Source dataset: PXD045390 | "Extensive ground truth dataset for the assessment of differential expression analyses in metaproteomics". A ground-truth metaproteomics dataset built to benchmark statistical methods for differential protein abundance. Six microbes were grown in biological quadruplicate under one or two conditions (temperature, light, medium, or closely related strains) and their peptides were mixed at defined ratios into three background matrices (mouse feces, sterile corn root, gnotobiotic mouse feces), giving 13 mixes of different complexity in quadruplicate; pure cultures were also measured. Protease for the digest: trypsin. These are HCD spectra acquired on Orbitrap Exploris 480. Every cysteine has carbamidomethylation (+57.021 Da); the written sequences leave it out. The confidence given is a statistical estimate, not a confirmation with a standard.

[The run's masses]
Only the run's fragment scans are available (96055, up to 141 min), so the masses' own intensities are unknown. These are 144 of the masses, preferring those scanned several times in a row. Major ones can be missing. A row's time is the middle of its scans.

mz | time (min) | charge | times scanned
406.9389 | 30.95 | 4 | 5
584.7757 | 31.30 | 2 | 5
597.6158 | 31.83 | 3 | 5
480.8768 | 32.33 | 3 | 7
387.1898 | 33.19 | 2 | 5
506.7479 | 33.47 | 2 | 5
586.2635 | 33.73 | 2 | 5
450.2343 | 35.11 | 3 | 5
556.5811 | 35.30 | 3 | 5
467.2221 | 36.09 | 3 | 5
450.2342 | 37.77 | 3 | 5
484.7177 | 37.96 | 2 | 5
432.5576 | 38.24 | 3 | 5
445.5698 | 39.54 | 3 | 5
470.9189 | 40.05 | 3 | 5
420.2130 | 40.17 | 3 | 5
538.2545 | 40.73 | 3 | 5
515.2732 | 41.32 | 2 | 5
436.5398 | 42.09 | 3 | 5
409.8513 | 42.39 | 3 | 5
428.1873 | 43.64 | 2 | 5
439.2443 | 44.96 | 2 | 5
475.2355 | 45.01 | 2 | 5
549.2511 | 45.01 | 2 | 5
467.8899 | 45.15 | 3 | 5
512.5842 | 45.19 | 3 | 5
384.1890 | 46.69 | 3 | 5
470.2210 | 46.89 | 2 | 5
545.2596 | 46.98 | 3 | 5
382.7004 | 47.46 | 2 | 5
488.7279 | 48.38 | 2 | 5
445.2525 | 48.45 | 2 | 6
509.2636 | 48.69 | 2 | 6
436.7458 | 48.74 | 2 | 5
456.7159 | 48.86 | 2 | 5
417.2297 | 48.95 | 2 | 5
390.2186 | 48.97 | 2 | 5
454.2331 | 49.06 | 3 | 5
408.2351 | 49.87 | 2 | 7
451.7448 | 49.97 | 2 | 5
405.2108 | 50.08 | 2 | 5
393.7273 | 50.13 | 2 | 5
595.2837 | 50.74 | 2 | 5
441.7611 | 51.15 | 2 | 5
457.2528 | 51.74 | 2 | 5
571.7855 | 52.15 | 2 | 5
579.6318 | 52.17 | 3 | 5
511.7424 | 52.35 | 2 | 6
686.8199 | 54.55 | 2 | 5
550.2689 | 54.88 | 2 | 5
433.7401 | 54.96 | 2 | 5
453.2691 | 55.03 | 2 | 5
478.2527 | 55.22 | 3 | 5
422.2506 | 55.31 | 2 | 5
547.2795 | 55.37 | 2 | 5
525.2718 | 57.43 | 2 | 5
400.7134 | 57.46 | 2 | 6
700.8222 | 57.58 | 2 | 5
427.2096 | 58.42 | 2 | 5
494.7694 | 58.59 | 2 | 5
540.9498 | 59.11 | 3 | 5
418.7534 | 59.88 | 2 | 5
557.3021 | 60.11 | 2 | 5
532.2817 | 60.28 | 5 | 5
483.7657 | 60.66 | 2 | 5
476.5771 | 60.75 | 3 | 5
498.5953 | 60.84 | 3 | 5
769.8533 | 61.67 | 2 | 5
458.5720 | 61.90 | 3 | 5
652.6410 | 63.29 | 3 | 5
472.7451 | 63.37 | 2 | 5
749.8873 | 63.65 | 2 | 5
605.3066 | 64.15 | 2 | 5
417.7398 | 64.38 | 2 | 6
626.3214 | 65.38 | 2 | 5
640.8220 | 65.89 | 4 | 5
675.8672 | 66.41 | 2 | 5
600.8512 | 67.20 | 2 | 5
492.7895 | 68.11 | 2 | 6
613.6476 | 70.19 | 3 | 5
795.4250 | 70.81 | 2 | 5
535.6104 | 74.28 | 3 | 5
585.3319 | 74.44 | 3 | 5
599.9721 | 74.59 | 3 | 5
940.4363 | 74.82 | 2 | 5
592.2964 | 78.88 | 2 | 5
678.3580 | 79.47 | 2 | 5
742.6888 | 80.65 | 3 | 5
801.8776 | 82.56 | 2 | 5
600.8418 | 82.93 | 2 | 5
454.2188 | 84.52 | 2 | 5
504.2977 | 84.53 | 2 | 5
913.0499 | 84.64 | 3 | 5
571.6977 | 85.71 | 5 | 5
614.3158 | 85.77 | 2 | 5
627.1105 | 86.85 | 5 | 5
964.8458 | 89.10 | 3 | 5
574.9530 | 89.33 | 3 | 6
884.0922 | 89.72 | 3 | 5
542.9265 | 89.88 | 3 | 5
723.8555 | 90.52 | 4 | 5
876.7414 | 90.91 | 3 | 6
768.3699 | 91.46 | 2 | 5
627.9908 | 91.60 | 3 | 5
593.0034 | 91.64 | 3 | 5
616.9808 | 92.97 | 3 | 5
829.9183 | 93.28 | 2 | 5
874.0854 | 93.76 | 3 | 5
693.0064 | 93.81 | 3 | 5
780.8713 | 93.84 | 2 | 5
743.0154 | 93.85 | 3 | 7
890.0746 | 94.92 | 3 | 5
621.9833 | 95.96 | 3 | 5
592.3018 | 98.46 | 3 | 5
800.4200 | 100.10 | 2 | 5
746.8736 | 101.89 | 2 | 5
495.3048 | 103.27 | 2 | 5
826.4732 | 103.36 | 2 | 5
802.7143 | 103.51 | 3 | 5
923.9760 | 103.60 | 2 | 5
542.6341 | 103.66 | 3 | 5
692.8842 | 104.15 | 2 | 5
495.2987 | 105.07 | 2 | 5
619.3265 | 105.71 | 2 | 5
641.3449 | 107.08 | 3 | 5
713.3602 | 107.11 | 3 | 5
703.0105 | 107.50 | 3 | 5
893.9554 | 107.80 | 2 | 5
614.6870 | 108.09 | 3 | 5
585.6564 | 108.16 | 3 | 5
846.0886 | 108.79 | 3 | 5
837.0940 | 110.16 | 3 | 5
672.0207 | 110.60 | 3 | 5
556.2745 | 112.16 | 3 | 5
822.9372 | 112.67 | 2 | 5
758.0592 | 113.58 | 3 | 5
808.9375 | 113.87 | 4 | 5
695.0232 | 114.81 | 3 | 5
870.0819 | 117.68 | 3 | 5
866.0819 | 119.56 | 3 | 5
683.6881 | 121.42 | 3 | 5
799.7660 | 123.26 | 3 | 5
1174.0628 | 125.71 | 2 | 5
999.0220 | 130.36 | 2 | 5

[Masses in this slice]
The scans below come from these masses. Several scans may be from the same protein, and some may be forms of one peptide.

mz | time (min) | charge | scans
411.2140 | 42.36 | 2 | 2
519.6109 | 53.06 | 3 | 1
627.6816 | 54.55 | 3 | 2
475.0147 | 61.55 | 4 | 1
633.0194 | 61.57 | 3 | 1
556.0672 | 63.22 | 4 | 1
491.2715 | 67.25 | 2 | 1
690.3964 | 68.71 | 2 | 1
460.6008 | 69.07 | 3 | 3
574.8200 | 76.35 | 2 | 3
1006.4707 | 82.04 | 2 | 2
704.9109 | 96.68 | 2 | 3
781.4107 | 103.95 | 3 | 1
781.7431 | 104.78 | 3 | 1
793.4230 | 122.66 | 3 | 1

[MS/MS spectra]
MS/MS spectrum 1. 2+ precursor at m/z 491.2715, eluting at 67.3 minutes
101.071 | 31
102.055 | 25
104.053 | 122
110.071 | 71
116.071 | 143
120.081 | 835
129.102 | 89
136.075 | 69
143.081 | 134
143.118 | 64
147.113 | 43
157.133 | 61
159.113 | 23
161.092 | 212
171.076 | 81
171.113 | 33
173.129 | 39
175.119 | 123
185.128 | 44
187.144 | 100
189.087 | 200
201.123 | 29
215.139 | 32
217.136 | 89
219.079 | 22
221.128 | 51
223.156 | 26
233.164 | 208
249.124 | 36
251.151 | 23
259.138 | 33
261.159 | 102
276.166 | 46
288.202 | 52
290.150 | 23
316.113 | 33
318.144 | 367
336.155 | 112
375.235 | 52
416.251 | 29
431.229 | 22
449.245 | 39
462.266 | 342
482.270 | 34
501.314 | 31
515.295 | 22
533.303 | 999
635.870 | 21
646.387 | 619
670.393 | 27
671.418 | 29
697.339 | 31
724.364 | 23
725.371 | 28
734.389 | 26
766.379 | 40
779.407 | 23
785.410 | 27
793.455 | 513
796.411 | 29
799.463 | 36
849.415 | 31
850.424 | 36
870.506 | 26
Fragment annotation:
* 175.119 = y_1 +R
* 276.166 = y_2 +T
* 375.235 = y_3 +V
* 462.266 = y_4 +S
* 533.303 = y_5 +A
* 646.387 = y_6 +L
* 793.455 = y_7 +F
* 189.087 = b_2 +ST
* 336.155 = b_3 +F
* 259.138 = y_2-NH3
* 515.295 = y_5-H2O
* 171.076 = b_2-H2O
* 318.144 = b_3-H2O
* 431.229 = b_4-H2O
* 161.092 = a_2
* 482.270 = p-H2O²⁺
* 157.133 = int LA-CO
* 173.129 = int VT-CO
* 185.128 = int LA
* 201.123 = int VT
* 221.128 = int TF-CO
* 233.164 = int FL-CO
* 249.124 = int TF
* 261.159 = int FL
* 120.081 = immonium F
What it could be:
1. STFLASVTR (confidence 99%)
Source protein: GTPase Obg (obg, Q1MA76, Rhizobium johnstonii)

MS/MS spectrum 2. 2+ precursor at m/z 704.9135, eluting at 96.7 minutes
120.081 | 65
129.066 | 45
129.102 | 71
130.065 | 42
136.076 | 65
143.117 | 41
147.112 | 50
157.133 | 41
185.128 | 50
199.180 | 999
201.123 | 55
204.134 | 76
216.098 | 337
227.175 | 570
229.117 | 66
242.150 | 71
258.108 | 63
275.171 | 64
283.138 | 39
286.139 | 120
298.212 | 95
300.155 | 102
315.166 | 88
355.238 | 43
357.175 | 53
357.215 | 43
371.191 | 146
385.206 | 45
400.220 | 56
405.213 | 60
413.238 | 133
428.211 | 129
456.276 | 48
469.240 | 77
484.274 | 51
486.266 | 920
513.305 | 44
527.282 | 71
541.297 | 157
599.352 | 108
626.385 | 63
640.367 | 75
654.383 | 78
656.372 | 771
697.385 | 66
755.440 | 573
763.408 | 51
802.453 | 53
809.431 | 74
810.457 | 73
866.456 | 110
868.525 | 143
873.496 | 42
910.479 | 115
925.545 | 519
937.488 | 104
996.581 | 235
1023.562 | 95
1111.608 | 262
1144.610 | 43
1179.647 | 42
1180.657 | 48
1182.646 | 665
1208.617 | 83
Fragment annotation:
* 147.112 = y_1 +K
* 204.134 = y_2 +G
* 275.171 = y_3 +A
* 486.266 = y_5 +PN
* 599.352 = y_6 +L
* 656.372 = y_7 +G
* 755.440 = y_8 +V
* 868.525 = y_9 +L
* 925.545 = y_10 +G
* 996.581 = y_11 +A
* 1111.608 = y_12 +D
* 1182.646 = y_13 +A
* 227.175 = b_2 +LI
* 298.212 = b_3 +A
* 413.238 = b_4 +D
* 484.274 = b_5 +A
* 541.297 = b_6 +G
* 654.383 = b_7 +L
* 129.102 = y_1-H2O
* 469.240 = y_5-NH3
* 199.180 = a_2
* 513.305 = a_6
* 626.385 = a_7
* 129.066 = int AG
* 157.133 = int IA-CO
* 185.128 = int IA
* 242.150 = int AGL
* 258.108 = int ADA
* 283.138 = int PNA
* 300.155 = int IAD
* 357.175 = int DAGL
* 371.191 = int IADA
What it could be:
1. LIADAGLVGLPNAGK (confidence 99%)
Source protein: GTPase Obg (obg, Q1MA76, Rhizobium johnstonii)
Likely interfering peptide: TNVAGIYAIGDVAGPPM(ox)LAHK (3+), giving b_2 216.098, b_3 315.166, y_7 809.431, y_8 866.456, y_9 937.488

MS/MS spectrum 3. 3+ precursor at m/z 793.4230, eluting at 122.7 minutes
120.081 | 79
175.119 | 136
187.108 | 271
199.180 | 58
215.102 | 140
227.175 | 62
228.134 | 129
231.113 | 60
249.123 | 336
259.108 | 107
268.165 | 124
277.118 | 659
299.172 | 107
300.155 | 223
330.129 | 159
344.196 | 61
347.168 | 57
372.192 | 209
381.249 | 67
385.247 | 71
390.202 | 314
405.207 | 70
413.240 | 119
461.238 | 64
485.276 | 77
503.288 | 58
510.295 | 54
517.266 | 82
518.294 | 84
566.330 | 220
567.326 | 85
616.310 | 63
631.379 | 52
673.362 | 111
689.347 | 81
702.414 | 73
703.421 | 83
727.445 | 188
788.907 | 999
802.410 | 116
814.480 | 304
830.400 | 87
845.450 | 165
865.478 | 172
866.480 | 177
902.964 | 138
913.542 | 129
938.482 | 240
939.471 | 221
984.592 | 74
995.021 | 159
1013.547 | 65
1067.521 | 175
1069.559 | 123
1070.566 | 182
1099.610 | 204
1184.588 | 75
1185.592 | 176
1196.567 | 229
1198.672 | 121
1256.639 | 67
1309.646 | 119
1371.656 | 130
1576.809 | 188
Fragment annotation:
* 175.119 = y_1 +R
* 347.168 = y_3 +GD
* 517.266 = y_5 +GI
* 673.362 = y_7 +GV
* 802.410 = y_8 +E
* 939.471 = y_9 +H
* 1067.521 = y_11 +GA
* 1196.567 = y_12 +E
* 1309.646 = y_13 +I
* 845.450 = y_17²⁺
* 902.964 = y_18²⁺ +D
* 938.482 = y_19²⁺ +A
* 995.021 = y_20²⁺ +L
* 277.118 = b_2 +EF
* 390.202 = b_3 +I
* 503.288 = b_4 +L
* 689.347 = b_6 +AD
* 259.108 = b_2-H2O
* 372.192 = b_3-H2O
* 485.276 = b_4-H2O
* 249.123 = a_2
* 199.180 = int IL-CO
* 227.175 = int IL
* 228.134 = int GIG
* 268.165 = int IPG
* 300.155 = int LAD
* 381.249 = int IPGL
* 413.240 = int ILAD
* 510.295 = int PGLIE
* 120.081 = immonium F
What it could be:
1. EFILADIPGLIEGAHEGVGIGDR (confidence 90%)
Source protein: GTPase Obg (obg, Q1MA76, Rhizobium johnstonii)
Likely interfering peptide: DVDADGFYALLTER (2+), giving b_2 215.102, b_3 330.129, y_3 405.207, y_4 518.294, y_5 631.379, y_6 702.414, y_7 865.478, y_9 1069.559, y_10 1184.588

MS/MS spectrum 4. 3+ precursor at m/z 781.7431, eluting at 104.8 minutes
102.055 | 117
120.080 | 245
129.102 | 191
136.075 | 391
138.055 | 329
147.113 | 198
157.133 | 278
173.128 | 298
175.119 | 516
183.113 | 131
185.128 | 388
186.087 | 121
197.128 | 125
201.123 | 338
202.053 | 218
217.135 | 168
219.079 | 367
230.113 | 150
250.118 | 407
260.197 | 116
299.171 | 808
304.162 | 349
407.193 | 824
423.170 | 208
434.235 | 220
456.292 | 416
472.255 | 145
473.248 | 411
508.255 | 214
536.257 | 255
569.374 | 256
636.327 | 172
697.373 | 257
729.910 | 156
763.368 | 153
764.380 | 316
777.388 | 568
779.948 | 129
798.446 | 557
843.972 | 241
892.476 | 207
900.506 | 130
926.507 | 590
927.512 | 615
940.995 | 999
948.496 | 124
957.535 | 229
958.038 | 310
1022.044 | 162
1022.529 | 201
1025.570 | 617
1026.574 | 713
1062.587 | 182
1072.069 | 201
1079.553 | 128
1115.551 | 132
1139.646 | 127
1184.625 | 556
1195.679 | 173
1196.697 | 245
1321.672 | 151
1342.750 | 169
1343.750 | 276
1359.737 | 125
Fragment annotation:
* 175.119 = y_1 +R
* 304.162 = y_2 +E
* 1184.625 = y_11
* 892.476 = y_16²⁺
* 940.995 = y_17²⁺ +P
* 1022.529 = y_18²⁺ +Y
* 1079.553 = y_19²⁺ +N
* 185.128 = b_2 +IA
* 299.171 = b_3 +N
* 157.133 = a_2
* 102.055 = immonium E
* 120.080 = immonium F
* 136.075 = immonium Y
What it could be:
1. IANYPFTTLHPNLGVATIDER at M+1 (confidence 90%)
Source protein: GTPase Obg (obg, Q1MA76, Rhizobium johnstonii)

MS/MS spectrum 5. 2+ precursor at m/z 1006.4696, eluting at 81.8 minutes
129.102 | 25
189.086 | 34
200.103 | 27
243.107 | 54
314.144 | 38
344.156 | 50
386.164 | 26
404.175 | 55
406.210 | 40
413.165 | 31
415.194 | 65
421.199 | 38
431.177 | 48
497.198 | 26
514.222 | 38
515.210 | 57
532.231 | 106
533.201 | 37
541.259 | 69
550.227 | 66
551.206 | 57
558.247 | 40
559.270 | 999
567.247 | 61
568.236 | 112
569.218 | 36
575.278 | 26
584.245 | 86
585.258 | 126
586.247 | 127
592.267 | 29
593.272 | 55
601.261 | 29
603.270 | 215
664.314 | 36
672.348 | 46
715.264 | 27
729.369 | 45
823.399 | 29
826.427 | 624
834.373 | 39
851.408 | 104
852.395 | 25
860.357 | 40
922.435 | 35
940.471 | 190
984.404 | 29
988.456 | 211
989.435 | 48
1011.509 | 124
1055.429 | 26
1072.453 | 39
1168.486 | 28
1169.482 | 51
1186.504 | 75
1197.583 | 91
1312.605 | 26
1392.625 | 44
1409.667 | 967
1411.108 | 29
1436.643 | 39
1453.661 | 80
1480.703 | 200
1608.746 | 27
Fragment annotation:
* 559.270 = y_5
* 672.348 = y_6 +L
* 729.369 = y_7 +G
* 826.427 = y_8 +P
* 940.471 = y_9 +N
* 1011.509 = y_10 +A
* 1197.583 = y_11 +W
* 1312.605 = y_12 +D
* 1409.667 = y_13 +P
* 1480.703 = y_14 +A
* 1608.746 = y_15 +Q
* 189.086 = b_2 +TS
* 404.175 = b_4 +TN
* 532.231 = b_5 +Q
* 603.270 = b_6 +A
* 1072.453 = b_10
* 1186.504 = b_11 +N
* 1453.661 = b_14 +PGL
* 129.102 = y_1-H2O
* 541.259 = y_5-H2O
* 1392.625 = y_13-NH3
* 386.164 = b_4-H2O
* 514.222 = b_5-H2O
* 515.210 = b_5-NH3
* 585.258 = b_6-H2O
* 586.247 = b_6-NH3
* 984.404 = b_9-NH3
* 1055.429 = b_10-NH3
* 1168.486 = b_11-H2O
* 1169.482 = b_11-NH3
* 1436.643 = b_14-NH3
* 575.278 = a_6
* 200.103 = int QA
* 243.107 = int NQ
* 314.144 = int NQA
* 344.156 = int TNQ
* 413.165 = int PGEE
* 415.194 = int TNQA
* 584.245 = int PDWAN
What it could be:
1. TSTNQAPDWANPGLPGEEK (confidence 99%)
Source protein: GTPase Obg (obg, Q1MA76, Rhizobium johnstonii)

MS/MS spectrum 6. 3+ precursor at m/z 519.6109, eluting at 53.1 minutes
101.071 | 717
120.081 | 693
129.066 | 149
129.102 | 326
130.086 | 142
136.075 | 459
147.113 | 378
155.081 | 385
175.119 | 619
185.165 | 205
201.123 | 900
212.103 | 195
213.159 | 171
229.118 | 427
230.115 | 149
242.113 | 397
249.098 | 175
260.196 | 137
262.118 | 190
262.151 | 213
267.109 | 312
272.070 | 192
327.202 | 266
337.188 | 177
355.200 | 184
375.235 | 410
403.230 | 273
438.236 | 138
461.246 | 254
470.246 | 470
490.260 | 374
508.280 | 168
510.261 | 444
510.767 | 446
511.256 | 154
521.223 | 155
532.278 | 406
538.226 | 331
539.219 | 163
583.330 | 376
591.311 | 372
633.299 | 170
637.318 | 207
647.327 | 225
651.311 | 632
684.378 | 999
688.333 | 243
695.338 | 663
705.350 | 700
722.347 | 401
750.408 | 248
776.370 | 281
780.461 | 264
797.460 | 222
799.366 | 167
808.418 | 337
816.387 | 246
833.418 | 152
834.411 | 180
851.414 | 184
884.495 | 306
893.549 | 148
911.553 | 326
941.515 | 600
Fragment annotation:
* 147.113 = y_1 +K
* 229.118 = b_2 +DI
* 129.102 = y_1-H2O
* 130.086 = y_1-NH3
* 201.123 = a_2
What it could be:
1. DIIVEANTEEKPAK (confidence 60%)
Source protein: GTPase Obg (obg, Q1MA76, Rhizobium johnstonii), if the peptide is right
Likely interfering peptide: EHVGDLAQNTDLSR (3+), giving y_1 175.119, y_2 262.151, b_2 267.109, y_3 375.235, y_4 490.260, b_5 538.226, y_5 591.311, b_6 651.311, y_6 705.350, b_7 722.347

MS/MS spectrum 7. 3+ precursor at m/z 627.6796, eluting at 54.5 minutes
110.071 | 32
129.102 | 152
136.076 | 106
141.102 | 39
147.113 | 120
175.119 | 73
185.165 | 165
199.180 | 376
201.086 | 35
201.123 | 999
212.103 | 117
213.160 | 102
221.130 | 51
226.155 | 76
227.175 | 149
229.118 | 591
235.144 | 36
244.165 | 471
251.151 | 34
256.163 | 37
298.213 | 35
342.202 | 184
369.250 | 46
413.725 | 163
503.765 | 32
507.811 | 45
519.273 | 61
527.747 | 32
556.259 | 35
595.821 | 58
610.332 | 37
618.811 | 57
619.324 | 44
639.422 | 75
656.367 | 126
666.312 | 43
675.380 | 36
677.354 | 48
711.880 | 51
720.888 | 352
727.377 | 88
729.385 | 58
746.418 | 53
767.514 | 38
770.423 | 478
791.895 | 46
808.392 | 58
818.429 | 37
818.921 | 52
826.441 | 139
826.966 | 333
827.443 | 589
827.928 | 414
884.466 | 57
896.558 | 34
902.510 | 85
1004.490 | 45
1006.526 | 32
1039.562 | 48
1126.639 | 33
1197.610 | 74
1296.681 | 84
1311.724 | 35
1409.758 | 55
Fragment annotation:
* 147.113 = y_1 +K
* 244.165 = y_2 +P
* 639.422 = y_6
* 767.514 = y_7 +K
* 896.558 = y_8 +E
* 1126.639 = y_10 +TE
* 1311.724 = y_12 +AN
* 656.367 = y_12²⁺
* 720.888 = y_13²⁺ +E
* 770.423 = y_14²⁺ +V
* 826.966 = y_15²⁺ +I
* 229.118 = b_2 +DI
* 342.202 = b_3 +I
* 129.102 = y_1-H2O
* 226.155 = y_2-H2O
* 711.880 = y_13-H2O²⁺
* 201.123 = a_2
* 185.165 = int IV-CO
* 201.086 = int EA
* 213.160 = int IV
What it could be:
1. DIIVEANTEEKPAKVPK (confidence 99%)
Source protein: GTPase Obg (obg, Q1MA76, Rhizobium johnstonii)
Likely interfering peptide: IIAETGAGQHGVASATVAAR (3+), giving y_1 175.119, b_2 227.175, b_3 298.213, y_7 675.380, y_8 746.418, y_10 902.510, y_11 1039.562

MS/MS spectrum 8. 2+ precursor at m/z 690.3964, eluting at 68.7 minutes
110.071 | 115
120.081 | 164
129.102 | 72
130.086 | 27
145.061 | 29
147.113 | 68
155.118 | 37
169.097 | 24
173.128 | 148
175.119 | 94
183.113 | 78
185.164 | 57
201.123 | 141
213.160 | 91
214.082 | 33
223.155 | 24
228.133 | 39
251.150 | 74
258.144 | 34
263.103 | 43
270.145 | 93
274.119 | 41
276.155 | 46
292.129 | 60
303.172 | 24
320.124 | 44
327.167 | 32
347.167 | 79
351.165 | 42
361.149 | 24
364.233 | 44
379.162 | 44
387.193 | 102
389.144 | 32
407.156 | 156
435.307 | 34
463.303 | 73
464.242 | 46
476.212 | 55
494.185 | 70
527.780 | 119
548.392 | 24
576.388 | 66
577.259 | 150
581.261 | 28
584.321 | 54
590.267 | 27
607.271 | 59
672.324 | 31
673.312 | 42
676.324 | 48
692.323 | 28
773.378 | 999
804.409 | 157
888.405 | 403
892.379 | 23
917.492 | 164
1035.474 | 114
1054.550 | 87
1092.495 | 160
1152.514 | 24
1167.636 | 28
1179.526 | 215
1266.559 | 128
Fragment annotation:
* 147.113 = y_1 +K
* 276.155 = y_2 +E
* 804.409 = y_7
* 917.492 = y_8 +L
* 1054.550 = y_9 +H
* 527.780 = y_9²⁺
* 1167.636 = y_10 +L
* 584.321 = y_10²⁺
* 213.160 = b_2 +VL
* 463.303 = b_4 +LH
* 576.388 = b_5 +L
* 129.102 = y_1-H2O
* 130.086 = y_1-NH3
* 258.144 = y_2-H2O
* 673.312 = y_6-H2O
* 185.164 = a_2
* 435.307 = a_4
* 548.392 = a_5
* 364.233 = int LLH
* 110.071 = immonium H
What it could be:
1. VLLHLISAQEEK (confidence 99%)
Source protein: GTPase Obg (obg, Q1MA76, Rhizobium johnstonii)
Likely interfering peptide: LSSGFDPVTEGDR (2+), giving y_1 175.119, b_2 201.123, y_3 347.167, y_4 476.212, y_5 577.259, b_6 607.271, y_6 676.324, y_7 773.378, y_8 888.405, y_9 1035.474, y_10 1092.495, y_11 1179.526, y_12 1266.559

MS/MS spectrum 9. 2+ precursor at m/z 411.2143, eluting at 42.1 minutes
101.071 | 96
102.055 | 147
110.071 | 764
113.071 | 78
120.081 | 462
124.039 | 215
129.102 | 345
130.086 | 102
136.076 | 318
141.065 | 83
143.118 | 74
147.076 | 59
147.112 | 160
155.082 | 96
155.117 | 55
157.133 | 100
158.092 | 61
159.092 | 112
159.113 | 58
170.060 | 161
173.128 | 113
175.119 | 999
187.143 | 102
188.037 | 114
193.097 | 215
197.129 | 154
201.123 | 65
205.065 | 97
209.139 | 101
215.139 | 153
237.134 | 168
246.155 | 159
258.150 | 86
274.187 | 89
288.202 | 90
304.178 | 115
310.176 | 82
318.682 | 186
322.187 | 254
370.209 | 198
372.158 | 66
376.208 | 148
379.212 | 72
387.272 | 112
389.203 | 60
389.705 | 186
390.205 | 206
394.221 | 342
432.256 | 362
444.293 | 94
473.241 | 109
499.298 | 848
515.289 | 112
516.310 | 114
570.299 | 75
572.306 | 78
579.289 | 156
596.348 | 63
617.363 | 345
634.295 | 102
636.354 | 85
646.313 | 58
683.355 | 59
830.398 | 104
Fragment annotation:
* 175.119 = y_1 +R
* 288.202 = y_2 +L
* 387.272 = y_3 +V
* 516.310 = y_4 +E
* 617.363 = y_5 +T
* 205.065 = b_2 +GM(ox)
* 158.092 = y_1-NH3
* 141.065 = b_2-CH4SO
* 379.212 = p-CH4SO²⁺
* 102.055 = immonium E
What it could be:
1. GM(ox)TEVLR (confidence 85%)
Source protein: GTPase Obg (obg, Q1MA76, Rhizobium johnstonii)

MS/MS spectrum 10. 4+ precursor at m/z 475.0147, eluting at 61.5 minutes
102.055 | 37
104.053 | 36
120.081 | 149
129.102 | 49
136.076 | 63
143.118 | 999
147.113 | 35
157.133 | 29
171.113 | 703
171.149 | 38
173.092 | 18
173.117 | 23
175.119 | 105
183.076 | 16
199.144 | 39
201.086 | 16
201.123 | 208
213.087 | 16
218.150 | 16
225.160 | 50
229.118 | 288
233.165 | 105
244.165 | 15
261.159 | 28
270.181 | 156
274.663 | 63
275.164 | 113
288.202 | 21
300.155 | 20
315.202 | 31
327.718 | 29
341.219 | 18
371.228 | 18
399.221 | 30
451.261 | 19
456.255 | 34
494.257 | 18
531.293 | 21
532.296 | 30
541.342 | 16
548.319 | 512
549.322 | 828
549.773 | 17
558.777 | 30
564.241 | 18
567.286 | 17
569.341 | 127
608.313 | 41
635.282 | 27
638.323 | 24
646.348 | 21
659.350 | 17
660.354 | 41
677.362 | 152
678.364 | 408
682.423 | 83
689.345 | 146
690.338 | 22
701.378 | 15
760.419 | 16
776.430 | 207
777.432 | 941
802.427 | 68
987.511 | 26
Fragment annotation:
* 147.113 = y_1 +K
* 218.150 = y_2 +A
* 315.202 = y_3 +P
* 701.378 = y_6 +EEK
* 802.427 = y_7 +T
* 987.511 = y_9 +AN
* 494.257 = y_9²⁺
* 558.777 = y_10²⁺ +E
* 608.313 = y_11²⁺ +V
* 456.255 = b_4
* 569.341 = b_5 +I
* 682.423 = b_6 +I
* 129.102 = y_1-H2O
* 201.123 = y_2-NH3
* 549.773 = y_10-H2O²⁺
* 157.133 = a_2
* 541.342 = a_5
* 102.055 = immonium E
What it could be:
1. ALRDIIVEANTEEKPAK (confidence 99%)
Source protein: GTPase Obg (obg, Q1MA76, Rhizobium johnstonii)
Likely interfering peptide: AVVEPYIR (2+), giving b_2 171.113, y_1 175.119, b_3 270.181, y_2 288.202, b_4 399.221, y_4 548.319, y_5 677.362, y_6 776.430

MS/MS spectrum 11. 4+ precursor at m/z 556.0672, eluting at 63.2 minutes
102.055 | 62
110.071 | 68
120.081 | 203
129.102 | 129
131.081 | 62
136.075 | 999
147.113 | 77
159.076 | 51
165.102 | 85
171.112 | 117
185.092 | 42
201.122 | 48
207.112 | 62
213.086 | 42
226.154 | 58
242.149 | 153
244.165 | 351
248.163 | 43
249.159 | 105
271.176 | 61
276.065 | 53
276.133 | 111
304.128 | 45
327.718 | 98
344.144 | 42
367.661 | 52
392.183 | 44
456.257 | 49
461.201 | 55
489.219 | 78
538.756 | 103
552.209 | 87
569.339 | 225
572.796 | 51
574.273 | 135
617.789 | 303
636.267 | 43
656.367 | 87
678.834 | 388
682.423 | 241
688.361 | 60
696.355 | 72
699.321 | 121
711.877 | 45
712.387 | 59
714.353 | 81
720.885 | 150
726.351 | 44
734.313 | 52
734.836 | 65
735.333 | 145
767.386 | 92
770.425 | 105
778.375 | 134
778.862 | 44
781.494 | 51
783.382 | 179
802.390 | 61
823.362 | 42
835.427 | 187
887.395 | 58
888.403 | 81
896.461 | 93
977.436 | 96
Against scan 10, the neutral mass is about 324.21 Da heavier. Recurring here: that scan's b_4, b_5, b_6 and y_1. Moved by the same mass, divided by the ion's charge: scan 10's y_9²⁺ to 656.367 (y_12²⁺ here), y_10²⁺ to 720.885 (y_13²⁺ here), y_11²⁺ to 770.425 (y_14²⁺ here).
Fragment annotation:
* 147.113 = y_1 +K
* 244.165 = y_2 +P
* 656.367 = y_12²⁺
* 720.885 = y_13²⁺ +E
* 770.425 = y_14²⁺ +V
* 456.257 = b_4
* 569.339 = b_5 +I
* 682.423 = b_6 +I
* 781.494 = b_7 +V
* 129.102 = y_1-H2O
* 226.154 = y_2-H2O
* 711.877 = y_13-H2O²⁺
* 102.055 = immonium E
What it could be:
1. ALRDIIVEANTEEKPAKVPK (confidence 90%)
Source protein: GTPase Obg (obg, Q1MA76, Rhizobium johnstonii)
Likely interfering peptide: YLDCLSAYSAVNQGHCHPK (4+), giving b_3 392.183, b_4 552.209, y_6 735.333, b_7 823.362, y_8 977.436

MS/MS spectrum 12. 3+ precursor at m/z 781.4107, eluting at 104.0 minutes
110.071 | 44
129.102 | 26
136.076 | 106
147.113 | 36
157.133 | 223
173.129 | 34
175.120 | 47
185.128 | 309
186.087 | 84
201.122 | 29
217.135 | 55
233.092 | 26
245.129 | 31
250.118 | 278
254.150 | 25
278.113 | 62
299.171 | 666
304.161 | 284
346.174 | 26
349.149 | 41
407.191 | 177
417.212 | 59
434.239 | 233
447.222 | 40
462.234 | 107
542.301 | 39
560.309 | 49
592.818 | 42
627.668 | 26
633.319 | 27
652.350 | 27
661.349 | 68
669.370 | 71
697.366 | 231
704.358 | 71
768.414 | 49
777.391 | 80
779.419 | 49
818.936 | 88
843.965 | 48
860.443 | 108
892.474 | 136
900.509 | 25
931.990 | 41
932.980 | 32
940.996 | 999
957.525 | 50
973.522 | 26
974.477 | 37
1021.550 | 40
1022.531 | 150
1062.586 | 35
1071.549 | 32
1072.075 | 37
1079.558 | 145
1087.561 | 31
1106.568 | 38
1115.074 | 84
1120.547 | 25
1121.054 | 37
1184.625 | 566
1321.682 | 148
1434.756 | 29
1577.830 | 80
Fragment annotation:
* 175.120 = y_1 +R
* 304.161 = y_2 +E
* 633.319 = y_5 +TID
* 704.358 = y_6 +A
* 860.443 = y_8 +GV
* 973.522 = y_9 +L
* 1087.561 = y_10 +N
* 1184.625 = y_11 +P
* 592.818 = y_11²⁺
* 1321.682 = y_12 +H
* 661.349 = y_12²⁺
* 1434.756 = y_13 +L
* 768.414 = y_14²⁺ +T
* 818.936 = y_15²⁺ +T
* 892.474 = y_16²⁺ +F
* 940.996 = y_17²⁺ +P
* 1022.531 = y_18²⁺ +Y
* 1079.558 = y_19²⁺ +N
* 1115.074 = y_20²⁺ +A
* 185.128 = b_2 +IA
* 299.171 = b_3 +N
* 462.234 = b_4 +Y
* 1021.550 = b_9
* 652.350 = y_12-H2O²⁺
* 931.990 = y_17-H2O²⁺
* 1106.568 = y_20-NH3²⁺
* 157.133 = a_2
* 434.239 = a_4
* 186.087 = int AN
* 217.135 = int PF-CO
* 245.129 = int PF
* 250.118 = int NY-CO
* 278.113 = int NY
* 346.174 = int PFT
* 349.149 = int ANY
* 447.222 = int PFTT
* 560.309 = int PFTTL
* 697.366 = int PFTTLH
* 110.071 = immonium H
* 136.076 = immonium Y
What it could be:
1. IANYPFTTLHPNLGVATIDER (confidence 99%)
Source protein: GTPase Obg (obg, Q1MA76, Rhizobium johnstonii)

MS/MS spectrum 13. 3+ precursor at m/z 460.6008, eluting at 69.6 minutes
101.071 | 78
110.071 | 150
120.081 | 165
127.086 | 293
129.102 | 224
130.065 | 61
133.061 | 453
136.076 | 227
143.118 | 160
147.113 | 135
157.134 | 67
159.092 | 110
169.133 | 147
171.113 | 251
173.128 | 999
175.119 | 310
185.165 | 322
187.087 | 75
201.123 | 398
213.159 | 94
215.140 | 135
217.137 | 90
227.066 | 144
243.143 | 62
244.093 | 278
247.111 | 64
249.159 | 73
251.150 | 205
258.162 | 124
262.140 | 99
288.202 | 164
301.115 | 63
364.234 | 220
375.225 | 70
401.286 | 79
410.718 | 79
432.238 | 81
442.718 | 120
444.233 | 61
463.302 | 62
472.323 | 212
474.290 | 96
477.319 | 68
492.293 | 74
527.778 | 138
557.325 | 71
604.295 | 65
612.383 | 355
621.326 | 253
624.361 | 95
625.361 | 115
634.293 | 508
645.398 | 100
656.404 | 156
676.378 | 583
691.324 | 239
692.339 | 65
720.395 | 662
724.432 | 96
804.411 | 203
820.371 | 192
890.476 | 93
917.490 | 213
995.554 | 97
The same neutral mass as scan 8, in a different charge state. Shared peaks include that scan's b_2, b_4, y_1, y_7, y_8 and y_9²⁺.
Fragment annotation:
* 147.113 = y_1 +K
* 604.295 = y_5
* 691.324 = y_6 +S
* 804.411 = y_7 +I
* 917.490 = y_8 +L
* 527.778 = y_9²⁺ +H
* 213.159 = b_2 +VL
* 463.302 = b_4 +LH
* 129.102 = y_1-H2O
* 185.165 = a_2
* 101.071 = immonium Q
* 110.071 = immonium H
What it could be:
1. VLLHLISAQEEK (confidence 90%)
Source protein: GTPase Obg (obg, Q1MA76, Rhizobium johnstonii)
Likely interfering peptide: SLVM(ox)VLDK (2+), giving b_2 201.123, y_2 262.140, y_3 375.225, y_4 474.290, y_5 621.326, y_6 720.395

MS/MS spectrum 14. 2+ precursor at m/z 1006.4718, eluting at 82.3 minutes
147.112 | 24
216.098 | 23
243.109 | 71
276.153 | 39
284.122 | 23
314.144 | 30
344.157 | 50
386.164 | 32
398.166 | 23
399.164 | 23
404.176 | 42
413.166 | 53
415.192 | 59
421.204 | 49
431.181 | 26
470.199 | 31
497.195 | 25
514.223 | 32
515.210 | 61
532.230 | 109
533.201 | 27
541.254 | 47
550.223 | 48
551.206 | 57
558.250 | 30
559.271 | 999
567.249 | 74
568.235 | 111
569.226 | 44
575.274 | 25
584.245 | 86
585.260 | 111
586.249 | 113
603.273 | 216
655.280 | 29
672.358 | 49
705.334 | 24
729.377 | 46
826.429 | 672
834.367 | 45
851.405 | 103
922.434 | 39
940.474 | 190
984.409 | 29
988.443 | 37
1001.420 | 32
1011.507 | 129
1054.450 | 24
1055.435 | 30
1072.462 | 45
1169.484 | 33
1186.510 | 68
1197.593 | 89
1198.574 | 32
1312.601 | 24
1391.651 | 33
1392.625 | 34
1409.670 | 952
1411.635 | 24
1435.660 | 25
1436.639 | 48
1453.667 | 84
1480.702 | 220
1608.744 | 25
The same precursor as scan 5 and at about the same time. Recurring here: that scan's y_8, y_9, y_10, y_11, y_12, y_13, y_14 and y_15.
Fragment annotation:
* 147.112 = y_1 +K
* 276.153 = y_2 +E
* 559.271 = y_5 +PGE
* 672.358 = y_6 +L
* 729.377 = y_7 +G
* 826.429 = y_8 +P
* 940.474 = y_9 +N
* 1011.507 = y_10 +A
* 1197.593 = y_11 +W
* 1312.601 = y_12 +D
* 1409.670 = y_13 +P
* 705.334 = y_13²⁺
* 1480.702 = y_14 +A
* 1608.744 = y_15 +Q
* 404.176 = b_4
* 532.230 = b_5 +Q
* 603.273 = b_6 +A
* 1001.420 = b_9 +PDW
* 1072.462 = b_10 +A
* 1186.510 = b_11 +N
* 1453.667 = b_14 +PGL
* 541.254 = y_5-H2O
* 1391.651 = y_13-H2O
* 1392.625 = y_13-NH3
* 386.164 = b_4-H2O
* 514.223 = b_5-H2O
* 515.210 = b_5-NH3
* 585.260 = b_6-H2O
* 586.249 = b_6-NH3
* 984.409 = b_9-NH3
* 1054.450 = b_10-H2O
* 1055.435 = b_10-NH3
* 1169.484 = b_11-NH3
* 1435.660 = b_14-H2O
* 1436.639 = b_14-NH3
* 575.274 = a_6
* 216.098 = int TN
* 243.109 = int NQ
* 284.122 = int APD
* 314.144 = int NQA
* 344.157 = int TNQ
* 399.164 = int PDW
* 413.166 = int PGEE
* 415.192 = int TNQA
* 470.199 = int APDW
* 584.245 = int PDWAN
What it could be:
1. TSTNQAPDWANPGLPGEEK (confidence 99%)
Source protein: GTPase Obg (obg, Q1MA76, Rhizobium johnstonii)

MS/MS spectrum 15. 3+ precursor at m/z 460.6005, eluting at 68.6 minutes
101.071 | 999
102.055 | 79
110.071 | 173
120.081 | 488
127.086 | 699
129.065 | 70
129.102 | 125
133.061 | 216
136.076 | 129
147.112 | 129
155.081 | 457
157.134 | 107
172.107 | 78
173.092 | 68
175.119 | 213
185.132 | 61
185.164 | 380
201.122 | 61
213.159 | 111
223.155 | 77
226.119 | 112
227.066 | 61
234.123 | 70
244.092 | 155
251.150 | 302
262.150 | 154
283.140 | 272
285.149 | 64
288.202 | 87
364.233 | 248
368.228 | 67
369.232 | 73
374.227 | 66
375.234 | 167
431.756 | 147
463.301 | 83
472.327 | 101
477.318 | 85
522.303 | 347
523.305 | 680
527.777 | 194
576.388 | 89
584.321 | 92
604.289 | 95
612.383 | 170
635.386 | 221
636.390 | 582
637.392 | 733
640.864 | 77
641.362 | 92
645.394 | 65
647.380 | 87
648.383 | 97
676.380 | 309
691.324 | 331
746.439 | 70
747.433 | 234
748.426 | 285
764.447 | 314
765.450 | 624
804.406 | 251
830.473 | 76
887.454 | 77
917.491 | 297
The same precursor as scan 13. The peaks in common include scan 13's b_2, b_4, y_1, y_5, y_6, y_7, y_8 and y_9²⁺.
Fragment annotation:
* 147.112 = y_1 +K
* 604.289 = y_5
* 691.324 = y_6 +S
* 804.406 = y_7 +I
* 917.491 = y_8 +L
* 527.777 = y_9²⁺ +H
* 584.321 = y_10²⁺ +L
* 640.864 = y_11²⁺ +L
* 213.159 = b_2 +VL
* 463.301 = b_4 +LH
* 576.388 = b_5 +L
* 129.102 = y_1-H2O
* 185.164 = a_2
* 101.071 = immonium Q
* 102.055 = immonium E
* 110.071 = immonium H
* 641.362 = y_11²⁺ 13C
What it could be:
1. VLLHLISAQEEK (confidence 99%)
Source protein: GTPase Obg (obg, Q1MA76, Rhizobium johnstonii)
Likely interfering peptide: GPQIFLSR (2+), giving b_2 155.081, y_1 175.119, y_2 262.150, b_3 283.140, y_3 375.234, y_4 522.303, y_5 635.386

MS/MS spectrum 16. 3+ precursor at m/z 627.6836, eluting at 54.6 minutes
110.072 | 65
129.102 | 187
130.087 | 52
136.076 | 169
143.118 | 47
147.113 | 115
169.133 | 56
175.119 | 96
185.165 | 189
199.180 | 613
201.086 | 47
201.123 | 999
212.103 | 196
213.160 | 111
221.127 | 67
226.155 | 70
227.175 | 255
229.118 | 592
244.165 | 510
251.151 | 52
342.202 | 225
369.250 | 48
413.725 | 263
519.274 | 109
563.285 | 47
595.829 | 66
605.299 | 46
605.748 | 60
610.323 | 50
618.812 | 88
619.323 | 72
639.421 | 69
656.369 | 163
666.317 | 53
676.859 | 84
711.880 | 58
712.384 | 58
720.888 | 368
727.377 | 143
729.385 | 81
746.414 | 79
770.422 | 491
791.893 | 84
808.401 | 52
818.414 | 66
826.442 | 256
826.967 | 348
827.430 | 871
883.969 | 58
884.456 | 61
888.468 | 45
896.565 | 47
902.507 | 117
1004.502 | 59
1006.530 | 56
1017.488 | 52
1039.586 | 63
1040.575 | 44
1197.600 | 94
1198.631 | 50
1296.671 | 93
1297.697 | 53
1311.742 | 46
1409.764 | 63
The same precursor as scan 7 and at about the same time. Shared peaks include that scan's y_1, y_2, y_6, y_8, y_12²⁺, y_13²⁺, y_14²⁺ and y_15²⁺.
Fragment annotation:
* 147.113 = y_1 +K
* 244.165 = y_2 +P
* 639.421 = y_6
* 896.565 = y_8 +EK
* 656.369 = y_12²⁺
* 720.888 = y_13²⁺ +E
* 770.422 = y_14²⁺ +V
* 826.967 = y_15²⁺ +I
* 229.118 = b_2 +DI
* 342.202 = b_3 +I
* 129.102 = y_1-H2O
* 130.087 = y_1-NH3
* 226.155 = y_2-H2O
* 711.880 = y_13-H2O²⁺
* 712.384 = y_13-NH3²⁺
* 201.123 = a_2
* 185.165 = int IV-CO
* 199.180 = int II-CO
* 201.086 = int EA
* 213.160 = int IV
* 227.175 = int II
What it could be:
1. DIIVEANTEEKPAKVPK (confidence 99%)
Source protein: GTPase Obg (obg, Q1MA76, Rhizobium johnstonii)

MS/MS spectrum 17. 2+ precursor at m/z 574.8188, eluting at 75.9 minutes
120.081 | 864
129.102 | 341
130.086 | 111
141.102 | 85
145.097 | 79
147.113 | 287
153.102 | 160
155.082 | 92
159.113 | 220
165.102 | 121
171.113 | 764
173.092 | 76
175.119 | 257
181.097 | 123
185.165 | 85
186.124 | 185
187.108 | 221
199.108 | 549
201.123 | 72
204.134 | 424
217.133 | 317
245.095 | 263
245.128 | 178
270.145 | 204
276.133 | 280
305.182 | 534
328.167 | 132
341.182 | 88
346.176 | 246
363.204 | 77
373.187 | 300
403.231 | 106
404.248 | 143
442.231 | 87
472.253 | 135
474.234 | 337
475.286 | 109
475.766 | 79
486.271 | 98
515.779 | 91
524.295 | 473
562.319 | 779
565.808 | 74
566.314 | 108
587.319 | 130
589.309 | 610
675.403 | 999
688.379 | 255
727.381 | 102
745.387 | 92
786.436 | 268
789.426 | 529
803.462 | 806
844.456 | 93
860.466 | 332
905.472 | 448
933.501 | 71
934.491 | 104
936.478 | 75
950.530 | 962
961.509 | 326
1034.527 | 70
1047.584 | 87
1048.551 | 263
Fragment annotation:
* 147.113 = y_1 +K
* 204.134 = y_2 +G
* 305.182 = y_3 +T
* 404.248 = y_4 +V
* 475.286 = y_5 +A
* 562.319 = y_6 +S
* 675.403 = y_7 +I
* 803.462 = y_8 +Q
* 950.530 = y_9 +F
* 475.766 = y_9²⁺
* 1047.584 = y_10 +P
* 524.295 = y_10²⁺
* 199.108 = b_2 +TP
* 346.176 = b_3 +F
* 474.234 = b_4 +Q
* 587.319 = b_5 +I
* 745.387 = b_7 +SA
* 844.456 = b_8 +V
* 129.102 = y_1-H2O
* 130.086 = y_1-NH3
* 186.124 = y_2-H2O
* 187.108 = y_2-NH3
* 786.436 = y_8-NH3
* 933.501 = y_9-NH3
* 515.779 = y_10-NH3²⁺
* 181.097 = b_2-H2O
* 328.167 = b_3-H2O
* 727.381 = b_7-H2O
* 171.113 = a_2
* 565.808 = p-H2O²⁺
* 201.123 = int IS
* 217.133 = int PF-CO
* 245.128 = int PF
* 276.133 = int FQ
* 373.187 = int PFQ
* 486.271 = int PFQI
* 120.081 = immonium F
What it could be:
1. TPFQISAVTGK (confidence 99%)
Source protein: GTPase Obg (obg, Q1MA76, Rhizobium johnstonii)
Likely interfering peptide: VSTATVWLDR (2+), giving y_1 175.119, y_3 403.231, y_4 589.309, y_5 688.379, y_6 789.426, y_7 860.466, y_8 961.509

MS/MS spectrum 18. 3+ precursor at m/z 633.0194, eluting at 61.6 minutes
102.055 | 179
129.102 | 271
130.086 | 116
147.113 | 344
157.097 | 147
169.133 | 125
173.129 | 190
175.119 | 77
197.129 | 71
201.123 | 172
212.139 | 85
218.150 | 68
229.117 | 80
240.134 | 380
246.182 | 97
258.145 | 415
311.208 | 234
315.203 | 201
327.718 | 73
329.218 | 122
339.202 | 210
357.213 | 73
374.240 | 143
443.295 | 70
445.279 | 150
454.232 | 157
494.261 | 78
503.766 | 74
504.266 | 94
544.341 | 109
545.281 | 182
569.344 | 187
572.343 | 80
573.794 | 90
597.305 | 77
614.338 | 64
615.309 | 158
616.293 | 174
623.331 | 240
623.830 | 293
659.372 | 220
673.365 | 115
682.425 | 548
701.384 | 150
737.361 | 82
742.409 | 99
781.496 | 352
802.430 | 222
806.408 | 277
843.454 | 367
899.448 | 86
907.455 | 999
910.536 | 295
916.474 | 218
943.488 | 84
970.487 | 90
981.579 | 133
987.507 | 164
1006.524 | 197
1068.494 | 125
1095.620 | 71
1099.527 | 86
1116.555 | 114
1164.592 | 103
Same neutral mass as scan 10, at another charge and at about the same time. The peaks in common include that scan's b_6, y_1, y_2, y_3, y_6, y_7, y_9 and y_9²⁺.
Fragment annotation:
* 147.113 = y_1 +K
* 218.150 = y_2 +A
* 315.203 = y_3 +P
* 443.295 = y_4 +K
* 572.343 = y_5 +E
* 701.384 = y_6 +E
* 802.430 = y_7 +T
* 916.474 = y_8 +N
* 987.507 = y_9 +A
* 494.261 = y_9²⁺
* 1116.555 = y_10 +E
* 569.344 = b_5
* 682.425 = b_6 +I
* 781.496 = b_7 +V
* 910.536 = b_8 +E
* 981.579 = b_9 +A
* 1095.620 = b_10 +N
* 129.102 = y_1-H2O
* 130.086 = y_1-NH3
* 201.123 = y_2-NH3
* 899.448 = y_8-NH3
* 970.487 = y_9-NH3
* 1099.527 = y_10-NH3
* 102.055 = immonium E
What it could be:
1. ALRDIIVEANTEEKPAK (confidence 99%)
Source protein: GTPase Obg (obg, Q1MA76, Rhizobium johnstonii)
Likely interfering peptide: VGTVTM(ox)DVAGAVK (2+), giving b_2 157.097, y_2 246.182, b_3 258.145, b_4 357.213, y_4 374.240, y_5 445.279, y_7 659.372, y_8 806.408, y_9 907.455, y_10 1006.524, y_12 1164.592

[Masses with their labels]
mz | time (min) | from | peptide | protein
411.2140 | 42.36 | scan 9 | GM(ox)TEVLR | obg
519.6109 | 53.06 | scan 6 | DIIVEANTEEKPAK (uncertain) | obg, if the peptide is right
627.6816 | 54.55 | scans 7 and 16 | DIIVEANTEEKPAKVPK | obg
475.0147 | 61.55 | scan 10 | ALRDIIVEANTEEKPAK | obg
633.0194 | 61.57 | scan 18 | ALRDIIVEANTEEKPAK | obg
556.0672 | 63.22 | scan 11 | ALRDIIVEANTEEKPAKVPK | obg
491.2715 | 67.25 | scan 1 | STFLASVTR | obg
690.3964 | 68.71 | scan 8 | VLLHLISAQEEK | obg
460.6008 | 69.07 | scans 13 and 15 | VLLHLISAQEEK | obg
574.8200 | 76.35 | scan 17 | TPFQISAVTGK | obg
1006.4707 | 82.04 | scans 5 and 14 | TSTNQAPDWANPGLPGEEK | obg
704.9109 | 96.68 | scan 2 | LIADAGLVGLPNAGK | obg
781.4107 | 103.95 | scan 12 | IANYPFTTLHPNLGVATIDER | obg
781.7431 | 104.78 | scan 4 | IANYPFTTLHPNLGVATIDER at M+1 | obg
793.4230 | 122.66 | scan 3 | EFILADIPGLIEGAHEGVGIGDR | obg

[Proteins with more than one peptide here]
- Scans 1, 2, 3, 4, 5, 7, 8, 9, 10, 11, 12, 13, 14, 15, 16, 17 and 18: 11 peptides of GTPase Obg (obg, Q1MA76, Rhizobium johnstonii). These scans cover residues 132-150, 158-181, 186-229, 239-250 and 303-340 of its 364 residues. Scan 6 may belong here too.